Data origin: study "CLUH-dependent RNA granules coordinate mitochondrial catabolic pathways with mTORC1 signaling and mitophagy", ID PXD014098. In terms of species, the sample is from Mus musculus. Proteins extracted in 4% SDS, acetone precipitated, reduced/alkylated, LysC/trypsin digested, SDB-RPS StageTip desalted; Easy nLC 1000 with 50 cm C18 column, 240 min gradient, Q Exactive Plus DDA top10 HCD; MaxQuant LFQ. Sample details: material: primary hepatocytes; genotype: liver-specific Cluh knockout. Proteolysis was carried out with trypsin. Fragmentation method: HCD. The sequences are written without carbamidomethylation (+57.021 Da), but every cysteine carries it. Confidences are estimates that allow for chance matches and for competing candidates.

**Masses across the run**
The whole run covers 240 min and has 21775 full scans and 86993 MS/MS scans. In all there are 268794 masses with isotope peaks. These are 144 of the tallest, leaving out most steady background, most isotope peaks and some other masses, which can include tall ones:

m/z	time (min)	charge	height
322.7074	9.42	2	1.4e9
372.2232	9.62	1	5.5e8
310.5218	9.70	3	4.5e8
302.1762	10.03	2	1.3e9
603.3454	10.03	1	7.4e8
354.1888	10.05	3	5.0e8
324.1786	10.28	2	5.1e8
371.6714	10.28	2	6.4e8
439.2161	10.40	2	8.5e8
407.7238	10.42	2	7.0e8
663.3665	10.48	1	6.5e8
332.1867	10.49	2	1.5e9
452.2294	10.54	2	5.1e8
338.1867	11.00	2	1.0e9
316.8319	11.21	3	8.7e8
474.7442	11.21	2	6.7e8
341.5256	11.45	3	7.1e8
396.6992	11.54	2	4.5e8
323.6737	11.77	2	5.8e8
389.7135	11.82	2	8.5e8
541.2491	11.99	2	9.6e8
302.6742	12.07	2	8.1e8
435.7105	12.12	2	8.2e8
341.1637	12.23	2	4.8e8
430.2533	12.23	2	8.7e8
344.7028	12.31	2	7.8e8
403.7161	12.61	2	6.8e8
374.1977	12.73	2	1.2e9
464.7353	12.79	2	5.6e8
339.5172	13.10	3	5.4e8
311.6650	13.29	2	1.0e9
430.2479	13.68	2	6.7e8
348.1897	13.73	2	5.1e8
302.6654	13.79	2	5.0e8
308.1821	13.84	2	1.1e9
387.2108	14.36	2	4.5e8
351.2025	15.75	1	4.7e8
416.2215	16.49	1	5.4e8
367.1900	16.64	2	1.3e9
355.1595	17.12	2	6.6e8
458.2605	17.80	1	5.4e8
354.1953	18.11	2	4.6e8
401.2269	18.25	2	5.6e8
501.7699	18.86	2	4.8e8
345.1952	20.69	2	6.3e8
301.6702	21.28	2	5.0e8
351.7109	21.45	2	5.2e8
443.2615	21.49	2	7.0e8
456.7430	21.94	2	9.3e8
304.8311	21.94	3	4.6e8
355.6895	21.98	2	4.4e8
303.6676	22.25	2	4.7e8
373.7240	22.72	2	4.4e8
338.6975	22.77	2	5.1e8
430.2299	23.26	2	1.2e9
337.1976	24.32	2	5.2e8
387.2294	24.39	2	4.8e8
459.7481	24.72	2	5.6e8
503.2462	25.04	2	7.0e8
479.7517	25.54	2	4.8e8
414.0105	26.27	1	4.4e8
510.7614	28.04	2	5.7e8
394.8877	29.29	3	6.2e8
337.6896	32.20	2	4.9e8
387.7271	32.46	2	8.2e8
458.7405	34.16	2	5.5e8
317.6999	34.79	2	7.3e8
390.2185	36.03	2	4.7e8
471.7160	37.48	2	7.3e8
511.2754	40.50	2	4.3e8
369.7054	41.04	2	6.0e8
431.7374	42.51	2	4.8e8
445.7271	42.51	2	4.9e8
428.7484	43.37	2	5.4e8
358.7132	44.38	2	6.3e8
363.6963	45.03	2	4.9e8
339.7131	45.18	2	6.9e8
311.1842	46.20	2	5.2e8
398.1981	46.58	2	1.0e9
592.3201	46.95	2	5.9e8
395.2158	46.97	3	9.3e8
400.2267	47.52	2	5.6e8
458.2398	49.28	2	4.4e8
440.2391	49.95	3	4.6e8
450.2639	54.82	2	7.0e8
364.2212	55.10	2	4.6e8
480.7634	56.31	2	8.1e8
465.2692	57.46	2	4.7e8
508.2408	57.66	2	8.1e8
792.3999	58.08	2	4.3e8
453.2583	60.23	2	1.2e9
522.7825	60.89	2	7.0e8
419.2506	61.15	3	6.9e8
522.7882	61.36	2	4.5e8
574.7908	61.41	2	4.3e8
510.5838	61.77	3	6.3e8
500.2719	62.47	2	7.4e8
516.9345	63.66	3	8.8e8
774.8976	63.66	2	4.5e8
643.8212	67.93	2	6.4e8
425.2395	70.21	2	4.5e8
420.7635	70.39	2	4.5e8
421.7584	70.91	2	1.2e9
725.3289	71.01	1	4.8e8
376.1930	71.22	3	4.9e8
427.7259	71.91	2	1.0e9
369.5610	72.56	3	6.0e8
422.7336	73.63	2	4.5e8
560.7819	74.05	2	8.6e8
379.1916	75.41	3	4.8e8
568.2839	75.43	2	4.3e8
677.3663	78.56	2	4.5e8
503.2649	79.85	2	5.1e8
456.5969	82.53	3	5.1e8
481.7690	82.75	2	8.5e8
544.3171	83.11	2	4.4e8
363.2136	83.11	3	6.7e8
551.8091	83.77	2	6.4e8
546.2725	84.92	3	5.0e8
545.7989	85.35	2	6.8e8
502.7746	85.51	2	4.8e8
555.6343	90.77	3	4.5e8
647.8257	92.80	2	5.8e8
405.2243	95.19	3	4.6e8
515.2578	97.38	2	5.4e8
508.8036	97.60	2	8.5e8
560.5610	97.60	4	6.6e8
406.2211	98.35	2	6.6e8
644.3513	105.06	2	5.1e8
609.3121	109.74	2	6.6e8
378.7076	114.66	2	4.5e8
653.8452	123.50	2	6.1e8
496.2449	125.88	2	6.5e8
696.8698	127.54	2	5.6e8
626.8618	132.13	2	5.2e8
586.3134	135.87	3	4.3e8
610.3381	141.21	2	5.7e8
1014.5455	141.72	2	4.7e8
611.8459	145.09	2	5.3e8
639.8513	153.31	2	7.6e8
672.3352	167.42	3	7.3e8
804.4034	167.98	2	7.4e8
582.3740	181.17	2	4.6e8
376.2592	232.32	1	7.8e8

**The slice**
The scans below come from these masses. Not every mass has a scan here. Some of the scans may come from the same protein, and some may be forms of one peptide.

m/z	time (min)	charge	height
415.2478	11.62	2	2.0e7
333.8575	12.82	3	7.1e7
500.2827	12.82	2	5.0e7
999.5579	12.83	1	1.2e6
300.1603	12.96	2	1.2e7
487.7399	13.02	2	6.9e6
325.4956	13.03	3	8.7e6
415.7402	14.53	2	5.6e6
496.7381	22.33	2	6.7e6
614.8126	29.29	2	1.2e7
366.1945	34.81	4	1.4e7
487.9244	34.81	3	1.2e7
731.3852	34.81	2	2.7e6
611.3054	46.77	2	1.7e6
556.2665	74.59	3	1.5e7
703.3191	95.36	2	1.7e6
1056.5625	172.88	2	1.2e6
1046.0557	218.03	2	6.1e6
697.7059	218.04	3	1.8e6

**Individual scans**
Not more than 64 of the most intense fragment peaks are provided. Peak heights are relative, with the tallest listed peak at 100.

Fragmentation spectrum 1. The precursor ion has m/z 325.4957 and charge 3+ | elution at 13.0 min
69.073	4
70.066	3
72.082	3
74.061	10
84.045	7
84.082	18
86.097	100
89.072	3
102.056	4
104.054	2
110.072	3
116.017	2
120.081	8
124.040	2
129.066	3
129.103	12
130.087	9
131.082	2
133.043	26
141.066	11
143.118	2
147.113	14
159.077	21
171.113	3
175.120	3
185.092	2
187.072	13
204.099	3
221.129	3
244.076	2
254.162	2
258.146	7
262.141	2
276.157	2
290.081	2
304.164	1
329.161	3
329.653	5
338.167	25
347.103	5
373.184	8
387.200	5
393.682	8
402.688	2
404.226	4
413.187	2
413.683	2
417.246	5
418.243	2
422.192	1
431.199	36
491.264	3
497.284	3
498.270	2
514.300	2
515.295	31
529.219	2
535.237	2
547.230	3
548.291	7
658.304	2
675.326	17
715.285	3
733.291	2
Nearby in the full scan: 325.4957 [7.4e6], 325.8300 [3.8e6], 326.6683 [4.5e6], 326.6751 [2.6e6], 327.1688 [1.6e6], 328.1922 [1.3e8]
Interpretation: LGECPRDK
Confidence: 99%
Other candidates: none
Protein: Solute carrier organic anion transporter family member 1B2 (Slco1b2, Q9JJL3)
What each peak is: L/I immonium at 86.097, y7++ at 431.199, y4+ at 515.295, C(cam) immonium at 133.043, y5++ at 338.167, GE-CO internal at 159.077, K-NH3 immonium at 84.082, y5+ at 675.326, y1+ at 147.113, GE internal at 187.072, y1-H2O+ at 129.103, y1++ at 74.061, y1-NH3+ at 130.087, y6-H2O++ at 393.682, E-H2O immonium at 84.045, GEC internal at 347.103, y5-NH3++ at 329.653, E immonium at 102.056, y5-H2O++ at 329.161, P immonium at 70.066, b2+ at 171.113, y4-H2O+ at 497.284, y6++ at 402.688, a2+ at 143.118, y4-NH3+ at 498.270, y3+ at 418.243, y2+ at 262.141, CPRD internal at 529.219, PR internal at 254.162, EC internal at 290.081, y5-NH3+ at 658.304, y7-H2O++ at 422.192

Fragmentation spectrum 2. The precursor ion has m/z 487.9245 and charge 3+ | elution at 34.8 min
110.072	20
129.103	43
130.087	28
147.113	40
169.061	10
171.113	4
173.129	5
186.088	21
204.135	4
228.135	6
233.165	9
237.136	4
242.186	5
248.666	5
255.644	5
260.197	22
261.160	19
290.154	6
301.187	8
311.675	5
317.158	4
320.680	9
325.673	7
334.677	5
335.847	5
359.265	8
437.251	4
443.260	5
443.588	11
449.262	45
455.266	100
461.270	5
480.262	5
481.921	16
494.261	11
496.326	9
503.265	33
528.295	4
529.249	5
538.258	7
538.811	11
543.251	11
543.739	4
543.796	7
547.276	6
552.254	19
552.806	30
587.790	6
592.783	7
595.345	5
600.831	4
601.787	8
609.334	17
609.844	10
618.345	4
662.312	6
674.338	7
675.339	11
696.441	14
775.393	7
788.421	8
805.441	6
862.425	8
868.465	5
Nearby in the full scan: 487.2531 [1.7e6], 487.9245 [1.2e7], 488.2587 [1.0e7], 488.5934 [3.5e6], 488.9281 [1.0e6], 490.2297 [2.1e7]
Interpretation: ERKNS(+79.97)ASLHVLK
Confidence: 85%
Other candidates: another sequence or form, probability 15%
Protein: Solute carrier organic anion transporter family member 1B2 (Slco1b2, Q9JJL3)
What each peak is: precursor-H3PO4+++ at 455.266, y1-H2O+ at 129.103, y1+ at 147.113, b9-H3PO4++ at 503.265, b10-H3PO4++ at 552.806, y1-NH3+ at 130.087, y2+ at 260.197, H immonium at 110.072, b9++ at 552.254, b11-H3PO4++ at 609.334, precursor-H2O+++ at 481.921, y6+ at 696.441, b9-H2O++ at 543.251, y4+ at 496.326, b10++ at 601.787, y3+ at 359.265, b10-H2O++ at 592.783, b6-H3PO4++ at 334.677, y2-H2O+ at 242.186, b4-H2O++ at 255.644, b8-H3PO4+ at 868.465, y4++ at 248.666, HV internal at 237.136, b4+ at 528.295, b9-NH3++ at 543.739, SLHV internal at 437.251

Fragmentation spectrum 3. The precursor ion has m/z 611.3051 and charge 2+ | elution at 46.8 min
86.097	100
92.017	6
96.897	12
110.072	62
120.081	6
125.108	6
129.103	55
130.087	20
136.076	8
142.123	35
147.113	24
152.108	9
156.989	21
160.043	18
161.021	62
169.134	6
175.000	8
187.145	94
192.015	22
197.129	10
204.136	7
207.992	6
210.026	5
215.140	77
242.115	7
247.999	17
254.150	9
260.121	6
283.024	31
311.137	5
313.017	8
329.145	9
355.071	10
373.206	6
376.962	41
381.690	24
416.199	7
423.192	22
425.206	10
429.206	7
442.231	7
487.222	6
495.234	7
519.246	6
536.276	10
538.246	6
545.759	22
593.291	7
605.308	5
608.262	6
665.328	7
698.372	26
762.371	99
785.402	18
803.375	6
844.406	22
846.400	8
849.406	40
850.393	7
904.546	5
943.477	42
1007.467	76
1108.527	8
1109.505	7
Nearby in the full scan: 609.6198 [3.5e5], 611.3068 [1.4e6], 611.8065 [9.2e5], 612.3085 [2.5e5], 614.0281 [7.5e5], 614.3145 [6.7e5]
Interpretation: LTGTSPEIM(+15.99)EK
Confidence: 99%
Other candidates: none
Protein: Solute carrier organic anion transporter family member 1B2 (Slco1b2, Q9JJL3)
What each peak is: L/I immonium at 86.097, y6+ at 762.371, a2+ at 187.145, b2+ at 215.140, y9+ at 1007.467, y1-H2O+ at 129.103, y9-CH4SO+ at 943.477, y7+ at 849.406, y6-CH4SO+ at 698.372, y6++ at 381.690, y1+ at 147.113, y10-H2O++ at 545.759, y3+ at 423.192, y1-NH3+ at 130.087, y7-CH4SO+ at 785.402, y4+ at 536.276, y7++ at 425.206, b2-H2O+ at 197.129, b3-H2O+ at 254.150, y10+ at 1108.527, y7-H2O++ at 416.199, y9-H2O++ at 495.234, b5-H2O+ at 442.231, PEIM(+15.99) internal at 487.222, y4-NH3+ at 519.246, b4+ at 373.206

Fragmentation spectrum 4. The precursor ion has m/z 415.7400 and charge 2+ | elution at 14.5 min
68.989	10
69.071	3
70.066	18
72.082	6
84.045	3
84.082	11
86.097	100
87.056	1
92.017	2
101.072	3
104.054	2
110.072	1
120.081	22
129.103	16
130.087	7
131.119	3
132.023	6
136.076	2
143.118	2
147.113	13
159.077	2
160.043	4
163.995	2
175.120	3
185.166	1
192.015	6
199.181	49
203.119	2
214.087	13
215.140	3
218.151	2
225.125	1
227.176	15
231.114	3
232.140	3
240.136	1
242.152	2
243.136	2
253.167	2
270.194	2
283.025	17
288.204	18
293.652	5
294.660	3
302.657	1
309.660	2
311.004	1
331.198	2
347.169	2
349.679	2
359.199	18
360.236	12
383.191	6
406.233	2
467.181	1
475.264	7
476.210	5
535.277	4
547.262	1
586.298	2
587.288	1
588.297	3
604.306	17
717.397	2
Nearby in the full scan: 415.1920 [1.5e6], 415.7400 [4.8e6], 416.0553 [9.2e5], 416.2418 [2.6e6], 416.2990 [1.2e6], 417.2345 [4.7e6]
Interpretation: ILEN(+0.98)GRK
Confidence: 98%
Other candidates: none
Protein: Solute carrier organic anion transporter family member 1B2 (Slco1b2, Q9JJL3)
What each peak is: L/I immonium at 86.097, a2+ at 199.181, y6++ at 359.199, y5+ at 604.306, y1-H2O+ at 129.103, b2+ at 227.176, y1+ at 147.113, y3+ at 360.236, K-NH3 immonium at 84.082, y4+ at 475.264, y1-NH3+ at 130.087, y5-H2O++ at 293.652, LE-CO internal at 215.140, E-H2O immonium at 84.045, y5-H2O+ at 586.298, y6+ at 717.397, LE internal at 243.136, y5++ at 302.657, LE-H2O internal at 225.125

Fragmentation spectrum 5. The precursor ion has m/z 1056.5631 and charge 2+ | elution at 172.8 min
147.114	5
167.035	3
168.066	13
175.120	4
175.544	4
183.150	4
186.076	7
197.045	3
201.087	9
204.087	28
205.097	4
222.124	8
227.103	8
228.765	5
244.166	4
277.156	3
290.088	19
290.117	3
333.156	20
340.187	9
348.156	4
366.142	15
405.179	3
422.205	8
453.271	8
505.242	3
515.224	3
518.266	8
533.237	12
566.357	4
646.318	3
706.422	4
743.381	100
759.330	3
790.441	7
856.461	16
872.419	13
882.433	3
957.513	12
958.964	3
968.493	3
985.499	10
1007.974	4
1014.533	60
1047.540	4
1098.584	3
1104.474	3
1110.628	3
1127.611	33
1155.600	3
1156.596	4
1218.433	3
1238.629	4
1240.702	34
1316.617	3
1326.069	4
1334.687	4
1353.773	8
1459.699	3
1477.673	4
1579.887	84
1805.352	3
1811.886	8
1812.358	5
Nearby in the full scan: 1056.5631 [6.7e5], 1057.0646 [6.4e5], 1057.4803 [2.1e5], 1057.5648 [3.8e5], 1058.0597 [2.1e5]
Interpretation: no reliable match

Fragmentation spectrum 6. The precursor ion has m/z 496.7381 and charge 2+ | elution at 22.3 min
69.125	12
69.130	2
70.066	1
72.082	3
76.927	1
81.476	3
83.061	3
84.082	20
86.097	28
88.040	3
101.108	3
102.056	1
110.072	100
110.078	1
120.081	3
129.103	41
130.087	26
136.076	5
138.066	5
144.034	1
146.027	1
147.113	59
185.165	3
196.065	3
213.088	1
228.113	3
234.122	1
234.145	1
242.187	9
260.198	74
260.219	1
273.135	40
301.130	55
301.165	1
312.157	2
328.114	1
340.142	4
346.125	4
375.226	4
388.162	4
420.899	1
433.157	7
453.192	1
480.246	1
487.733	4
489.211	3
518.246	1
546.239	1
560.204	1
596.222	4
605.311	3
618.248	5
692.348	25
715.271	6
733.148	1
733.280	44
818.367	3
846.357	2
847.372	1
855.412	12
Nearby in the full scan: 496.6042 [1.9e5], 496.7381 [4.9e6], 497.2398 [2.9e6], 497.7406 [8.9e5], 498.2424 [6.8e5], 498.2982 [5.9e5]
Interpretation: HYSTEDIK
Confidence: 99%
Other candidates: none
Protein: Mitochondrial intermembrane space import and assembly protein 40 (Chchd4, Q8VEA4)
What each peak is: H immonium at 110.072, y2+ at 260.198, y1+ at 147.113, b2+ at 301.130, b6+ at 733.280, y1-H2O+ at 129.103, a2+ at 273.135, L/I immonium at 86.097, y1-NH3+ at 130.087, y6+ at 692.348, K-NH3 immonium at 84.082, y7+ at 855.412, y2-H2O+ at 242.187, STED internal at 433.157, b6-H2O+ at 715.271, Y immonium at 136.076, b5+ at 618.248, y3+ at 375.226, precursor-H2O++ at 487.733, TED internal at 346.125, b3+ at 388.162, D immonium at 88.040, K immonium at 101.108, y5+ at 605.311, b4+ at 489.211, E immonium at 102.056, TED-H2O internal at 328.114

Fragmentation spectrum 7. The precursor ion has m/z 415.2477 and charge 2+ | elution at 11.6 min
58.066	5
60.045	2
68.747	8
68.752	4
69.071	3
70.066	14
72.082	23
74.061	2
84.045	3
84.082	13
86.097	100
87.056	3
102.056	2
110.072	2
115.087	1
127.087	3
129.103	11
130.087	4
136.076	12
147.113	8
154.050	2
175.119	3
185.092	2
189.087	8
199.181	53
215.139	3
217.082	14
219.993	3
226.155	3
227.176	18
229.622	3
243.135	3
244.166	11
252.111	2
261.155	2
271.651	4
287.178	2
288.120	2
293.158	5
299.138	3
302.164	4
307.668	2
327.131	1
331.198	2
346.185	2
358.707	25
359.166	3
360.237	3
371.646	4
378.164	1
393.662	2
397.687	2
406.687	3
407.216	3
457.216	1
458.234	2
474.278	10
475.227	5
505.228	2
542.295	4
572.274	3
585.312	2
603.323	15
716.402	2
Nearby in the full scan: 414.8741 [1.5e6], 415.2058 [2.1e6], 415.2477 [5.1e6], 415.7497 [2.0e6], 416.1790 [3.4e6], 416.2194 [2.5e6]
Relative to scan 4, this peptide measures about 0.98 Da lighter. The peaks in common include scan 4's b2+, y1+ and y3+. Shifted by that mass, divided by the ion's charge: that scan's y4+ to 474.278, y5+ to 603.323, y5++ to 302.164, y6+ to 716.402, y6++ to 358.707.
Interpretation: ILENGRK
Confidence: 98%
Other candidates: none
Protein: Solute carrier organic anion transporter family member 1B2 (Slco1b2, Q9JJL3)
What each peak is: L/I immonium at 86.097, a2+ at 199.181, y6++ at 358.707, b2+ at 227.176, y5+ at 603.323, K-NH3 immonium at 84.082, y1-H2O+ at 129.103, y4+ at 474.278, y1+ at 147.113, y5-H2O++ at 293.158, y5++ at 302.164, y1-NH3+ at 130.087, E-H2O immonium at 84.045, N immonium at 87.056, LE internal at 243.135, LE-CO internal at 215.139, y3+ at 360.237, E immonium at 102.056, y6+ at 716.402, y5-H2O+ at 585.312, ENGR internal at 457.216

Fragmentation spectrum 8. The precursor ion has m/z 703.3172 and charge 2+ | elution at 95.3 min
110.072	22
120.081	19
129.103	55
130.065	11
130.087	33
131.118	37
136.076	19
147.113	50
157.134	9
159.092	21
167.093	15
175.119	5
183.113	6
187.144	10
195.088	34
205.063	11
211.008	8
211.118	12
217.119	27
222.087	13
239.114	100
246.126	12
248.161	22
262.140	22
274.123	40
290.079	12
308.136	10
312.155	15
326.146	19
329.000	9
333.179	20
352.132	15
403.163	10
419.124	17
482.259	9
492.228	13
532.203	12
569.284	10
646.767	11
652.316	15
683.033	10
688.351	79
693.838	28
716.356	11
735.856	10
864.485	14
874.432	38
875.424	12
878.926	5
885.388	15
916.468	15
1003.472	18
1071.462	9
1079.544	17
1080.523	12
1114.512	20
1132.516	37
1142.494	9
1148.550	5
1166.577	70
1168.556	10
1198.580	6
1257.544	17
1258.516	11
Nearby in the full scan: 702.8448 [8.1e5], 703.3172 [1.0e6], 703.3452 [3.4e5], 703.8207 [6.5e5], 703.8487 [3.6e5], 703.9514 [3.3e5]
Interpretation: LCEEWPVDETK
Confidence: 99%
Other candidates: none
Protein: Ubiquinol-cytochrome c reductase complex assembly factor 2 (Uqcc2, Q9CQY6)
What each peak is: y6+ at 688.351, y1-H2O+ at 129.103, y1+ at 147.113, b2+ at 274.123, y7+ at 874.432, y9+ at 1132.516, y1-NH3+ at 130.087, y2+ at 248.161, W immonium at 159.092, y9-H2O+ at 1114.512, y8+ at 1003.472, CEE internal at 419.124, PVD internal at 312.155, y4+ at 492.228, a2+ at 246.126, b4+ at 532.203, y10++ at 646.767, b3+ at 403.163

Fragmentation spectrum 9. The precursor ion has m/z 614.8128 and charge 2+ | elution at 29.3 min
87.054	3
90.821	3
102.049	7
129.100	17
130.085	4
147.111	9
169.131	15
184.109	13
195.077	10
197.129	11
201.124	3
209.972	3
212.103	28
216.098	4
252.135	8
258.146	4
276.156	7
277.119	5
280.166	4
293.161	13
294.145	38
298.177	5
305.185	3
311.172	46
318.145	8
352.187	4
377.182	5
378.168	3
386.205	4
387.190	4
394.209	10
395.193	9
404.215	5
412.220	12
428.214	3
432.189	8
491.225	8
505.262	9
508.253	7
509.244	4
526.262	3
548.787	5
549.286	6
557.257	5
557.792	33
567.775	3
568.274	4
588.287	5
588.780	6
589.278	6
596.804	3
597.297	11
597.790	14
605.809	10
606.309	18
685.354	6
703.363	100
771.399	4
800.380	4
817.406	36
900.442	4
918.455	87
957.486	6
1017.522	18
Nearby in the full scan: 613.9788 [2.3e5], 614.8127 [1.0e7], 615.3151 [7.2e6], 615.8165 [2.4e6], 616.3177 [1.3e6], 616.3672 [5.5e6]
Interpretation: NPVTNPTTQEK
Confidence: 99%
Other candidates: none
Protein: Solute carrier organic anion transporter family member 1B2 (Slco1b2, Q9JJL3)
What each peak is: y6+ at 703.363, y8+ at 918.455, b3+ at 311.172, b3-NH3+ at 294.145, y7+ at 817.406, y10++ at 557.792, b2+ at 212.103, y5+ at 606.309, y9+ at 1017.522, a2+ at 184.109, b3-H2O+ at 293.161, b4+ at 412.220, PV internal at 197.129, b4-H2O+ at 394.209, b2-NH3+ at 195.077, precursor-H2O++ at 605.809, y4+ at 505.262, y1+ at 147.111, b4-NH3+ at 395.193, b5-H2O+ at 508.253, y2+ at 276.156, y6-H2O+ at 685.354, y10-H2O++ isotope at 549.286, y5-NH3+ at 589.278, y3+ at 404.215, y10-H2O++ at 548.787, PVT internal at 298.177, PTTQE internal at 557.257, y2-H2O+ at 258.146, TN internal at 216.098, y1-NH3+ at 130.085, PVT-H2O internal at 280.166, y7-NH3+ at 800.380, y6++ at 352.187, y3-NH3+ at 387.190, y3-H2O+ at 386.205, y8-H2O+ at 900.442, b5+ at 526.262, PTTQ internal at 428.214, a1+ at 87.054, VT internal at 201.124

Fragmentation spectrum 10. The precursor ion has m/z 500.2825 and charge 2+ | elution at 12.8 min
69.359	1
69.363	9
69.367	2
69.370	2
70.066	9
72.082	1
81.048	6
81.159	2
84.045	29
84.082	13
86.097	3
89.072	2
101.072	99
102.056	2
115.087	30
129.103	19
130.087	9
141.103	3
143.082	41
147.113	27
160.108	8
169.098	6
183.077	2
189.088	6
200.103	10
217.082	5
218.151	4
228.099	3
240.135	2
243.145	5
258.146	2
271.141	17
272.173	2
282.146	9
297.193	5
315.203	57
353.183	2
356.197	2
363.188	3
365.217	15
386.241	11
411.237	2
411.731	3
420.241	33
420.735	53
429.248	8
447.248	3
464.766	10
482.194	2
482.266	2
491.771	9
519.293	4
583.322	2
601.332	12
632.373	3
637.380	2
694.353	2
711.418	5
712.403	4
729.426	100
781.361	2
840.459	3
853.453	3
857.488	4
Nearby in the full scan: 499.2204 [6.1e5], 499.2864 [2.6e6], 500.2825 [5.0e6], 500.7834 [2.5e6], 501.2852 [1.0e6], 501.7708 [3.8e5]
Interpretation: AAQPLRSEK
Confidence: 99%
Other candidates: none
Protein: Solute carrier organic anion transporter family member 1B2 (Slco1b2, Q9JJL3)
What each peak is: y6+ at 729.426, Q immonium at 101.072, y7-NH3++ at 420.735, b2+ at 143.082, y7-H2O++ at 420.241, a2+ at 115.087, E-H2O immonium at 84.045, y1+ at 147.113, y1-H2O+ at 129.103, b3+ at 271.141, y6++ at 365.217, K-NH3 immonium at 84.082, y8++ at 464.766, AQ internal at 200.103, precursor-NH3++ at 491.771, P immonium at 70.066, y1-NH3+ at 130.087, y7++ at 429.248, SE-CO internal at 189.088, SE internal at 217.082, y6-H2O+ at 711.418, a3+ at 243.145, y7+ at 857.488, y6-NH3+ at 712.403, y4+ at 519.293, b8+ at 853.453, y5+ at 632.373, y7-NH3+ at 840.459, y3+ at 363.188, L/I immonium at 86.097, PLRSE internal at 583.322, y2-H2O+ at 258.146, E immonium at 102.056, b6+ at 637.380

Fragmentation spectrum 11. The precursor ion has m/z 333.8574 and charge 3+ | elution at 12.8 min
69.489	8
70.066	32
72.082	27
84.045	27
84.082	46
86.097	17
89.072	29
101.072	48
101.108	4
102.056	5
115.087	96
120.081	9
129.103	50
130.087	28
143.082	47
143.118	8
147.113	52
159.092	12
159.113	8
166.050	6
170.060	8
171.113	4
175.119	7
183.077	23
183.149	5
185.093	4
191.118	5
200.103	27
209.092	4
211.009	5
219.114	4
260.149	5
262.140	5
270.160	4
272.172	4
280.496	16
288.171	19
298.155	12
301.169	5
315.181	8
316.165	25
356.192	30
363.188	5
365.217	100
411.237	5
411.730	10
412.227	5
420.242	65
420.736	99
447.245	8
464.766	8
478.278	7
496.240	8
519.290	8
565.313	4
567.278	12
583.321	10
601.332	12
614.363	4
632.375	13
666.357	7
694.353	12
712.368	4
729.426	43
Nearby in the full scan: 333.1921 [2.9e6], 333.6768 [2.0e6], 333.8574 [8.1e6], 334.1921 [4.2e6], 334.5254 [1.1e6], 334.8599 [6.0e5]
Same neutral mass as scan 10, in a different charge state and at about the same time. Recurring here: that scan's b2+, y1+, y3+, y4+, y5+, y6+, y6++ and y8++.
Interpretation: AAQPLRSEK
Confidence: 99%
Other candidates: none
Protein: Solute carrier organic anion transporter family member 1B2 (Slco1b2, Q9JJL3)
What each peak is: y6++ at 365.217, y7-NH3++ at 420.736, a2+ at 115.087, y7-H2O++ at 420.242, y1+ at 147.113, y1-H2O+ at 129.103, Q immonium at 101.072, b2+ at 143.082, K-NH3 immonium at 84.082, y6+ at 729.426, P immonium at 70.066, y1-NH3+ at 130.087, E-H2O immonium at 84.045, AQ internal at 200.103, L/I immonium at 86.097, y5+ at 632.375, PLRSE internal at 583.321, y8++ at 464.766, y4+ at 519.290, y4++ at 260.149, y3+ at 363.188, E immonium at 102.056, K immonium at 101.108, y5-H2O+ at 614.363

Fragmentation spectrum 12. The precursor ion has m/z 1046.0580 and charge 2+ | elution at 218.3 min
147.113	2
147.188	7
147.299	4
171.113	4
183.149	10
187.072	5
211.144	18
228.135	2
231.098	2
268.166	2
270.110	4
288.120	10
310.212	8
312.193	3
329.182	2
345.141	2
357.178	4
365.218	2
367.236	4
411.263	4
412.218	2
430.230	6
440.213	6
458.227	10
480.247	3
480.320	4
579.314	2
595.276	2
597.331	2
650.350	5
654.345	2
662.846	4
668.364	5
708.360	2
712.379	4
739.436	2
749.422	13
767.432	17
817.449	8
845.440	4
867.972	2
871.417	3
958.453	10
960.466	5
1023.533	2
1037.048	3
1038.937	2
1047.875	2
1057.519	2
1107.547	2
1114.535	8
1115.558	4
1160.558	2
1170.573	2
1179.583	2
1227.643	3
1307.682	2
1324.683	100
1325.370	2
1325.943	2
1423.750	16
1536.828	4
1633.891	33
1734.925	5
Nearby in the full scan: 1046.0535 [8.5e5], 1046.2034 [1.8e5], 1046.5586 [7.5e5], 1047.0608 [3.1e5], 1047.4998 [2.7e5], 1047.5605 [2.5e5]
Interpretation: GIGETPIVPLGVSYIDDFAK
Confidence: 99%
Other candidates: none
Protein: Solute carrier organic anion transporter family member 1B2 (Slco1b2, Q9JJL3)
What each peak is: y12+ at 1324.683, y15+ at 1633.891, PI internal at 211.144, b8+ at 767.432, y13+ at 1423.750, b8-H2O+ at 749.422, GET internal at 288.120, y8+ at 958.453, PI-CO internal at 183.149, b5+ at 458.227, y10+ at 1114.535, PIV internal at 310.212, y15++ at 817.449, a5+ at 430.230, b5-H2O+ at 440.213, GE internal at 187.072, b7-H2O+ at 650.350, b7+ at 668.364, y16+ at 1734.925, GET-H2O internal at 270.110, y12++ at 662.846, y13++ at 712.379, b2+ at 171.113, VPLG internal at 367.236, TPIV internal at 411.263, y14+ at 1536.828, b4+ at 357.178, y4+ at 480.247, precursor-H2O++ at 1037.048, y7+ at 871.417, TPI internal at 312.193, ET internal at 231.098, y1+ at 147.113, y6+ at 708.360, a4+ at 329.182, a8+ at 739.436, b3+ at 228.135, y5+ at 595.276, y9+ at 1057.519, PLG internal at 268.166, y16++ at 867.972, y3+ at 365.218

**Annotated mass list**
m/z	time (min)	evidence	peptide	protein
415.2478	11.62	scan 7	ILENGRK	Slco1b2
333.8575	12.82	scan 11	AAQPLRSEK	Slco1b2
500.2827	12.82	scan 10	AAQPLRSEK	Slco1b2
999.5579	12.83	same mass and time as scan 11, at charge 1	AAQPLRSEK	Slco1b2
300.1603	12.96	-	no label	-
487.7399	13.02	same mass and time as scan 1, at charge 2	LGECPRDK	Slco1b2
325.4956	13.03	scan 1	LGECPRDK	Slco1b2
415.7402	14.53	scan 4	ILEN(+0.98)GRK	Slco1b2
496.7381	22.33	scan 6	HYSTEDIK	Chchd4
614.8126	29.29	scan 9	NPVTNPTTQEK	Slco1b2
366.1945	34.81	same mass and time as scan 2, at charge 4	ERKNS(+79.97)ASLHVLK	Slco1b2
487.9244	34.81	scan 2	ERKNS(+79.97)ASLHVLK	Slco1b2
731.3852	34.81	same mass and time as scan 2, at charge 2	ERKNS(+79.97)ASLHVLK	Slco1b2
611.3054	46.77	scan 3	LTGTSPEIM(+15.99)EK	Slco1b2
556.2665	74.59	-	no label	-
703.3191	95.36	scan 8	LCEEWPVDETK	Uqcc2
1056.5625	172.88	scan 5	no label	-
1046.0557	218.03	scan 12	GIGETPIVPLGVSYIDDFAK	Slco1b2
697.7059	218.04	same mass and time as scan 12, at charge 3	GIGETPIVPLGVSYIDDFAK	Slco1b2

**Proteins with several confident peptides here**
- Scans 1, 2, 3, 4, 7, 9, 10, 11 and 12: 7 peptides of Solute carrier organic anion transporter family member 1B2 (Slco1b2, Q9JJL3). These scans cover residues 10-18, 145-155, 177-196, 284-295, 301-311, 518-525 and 654-660 of its 689 residues.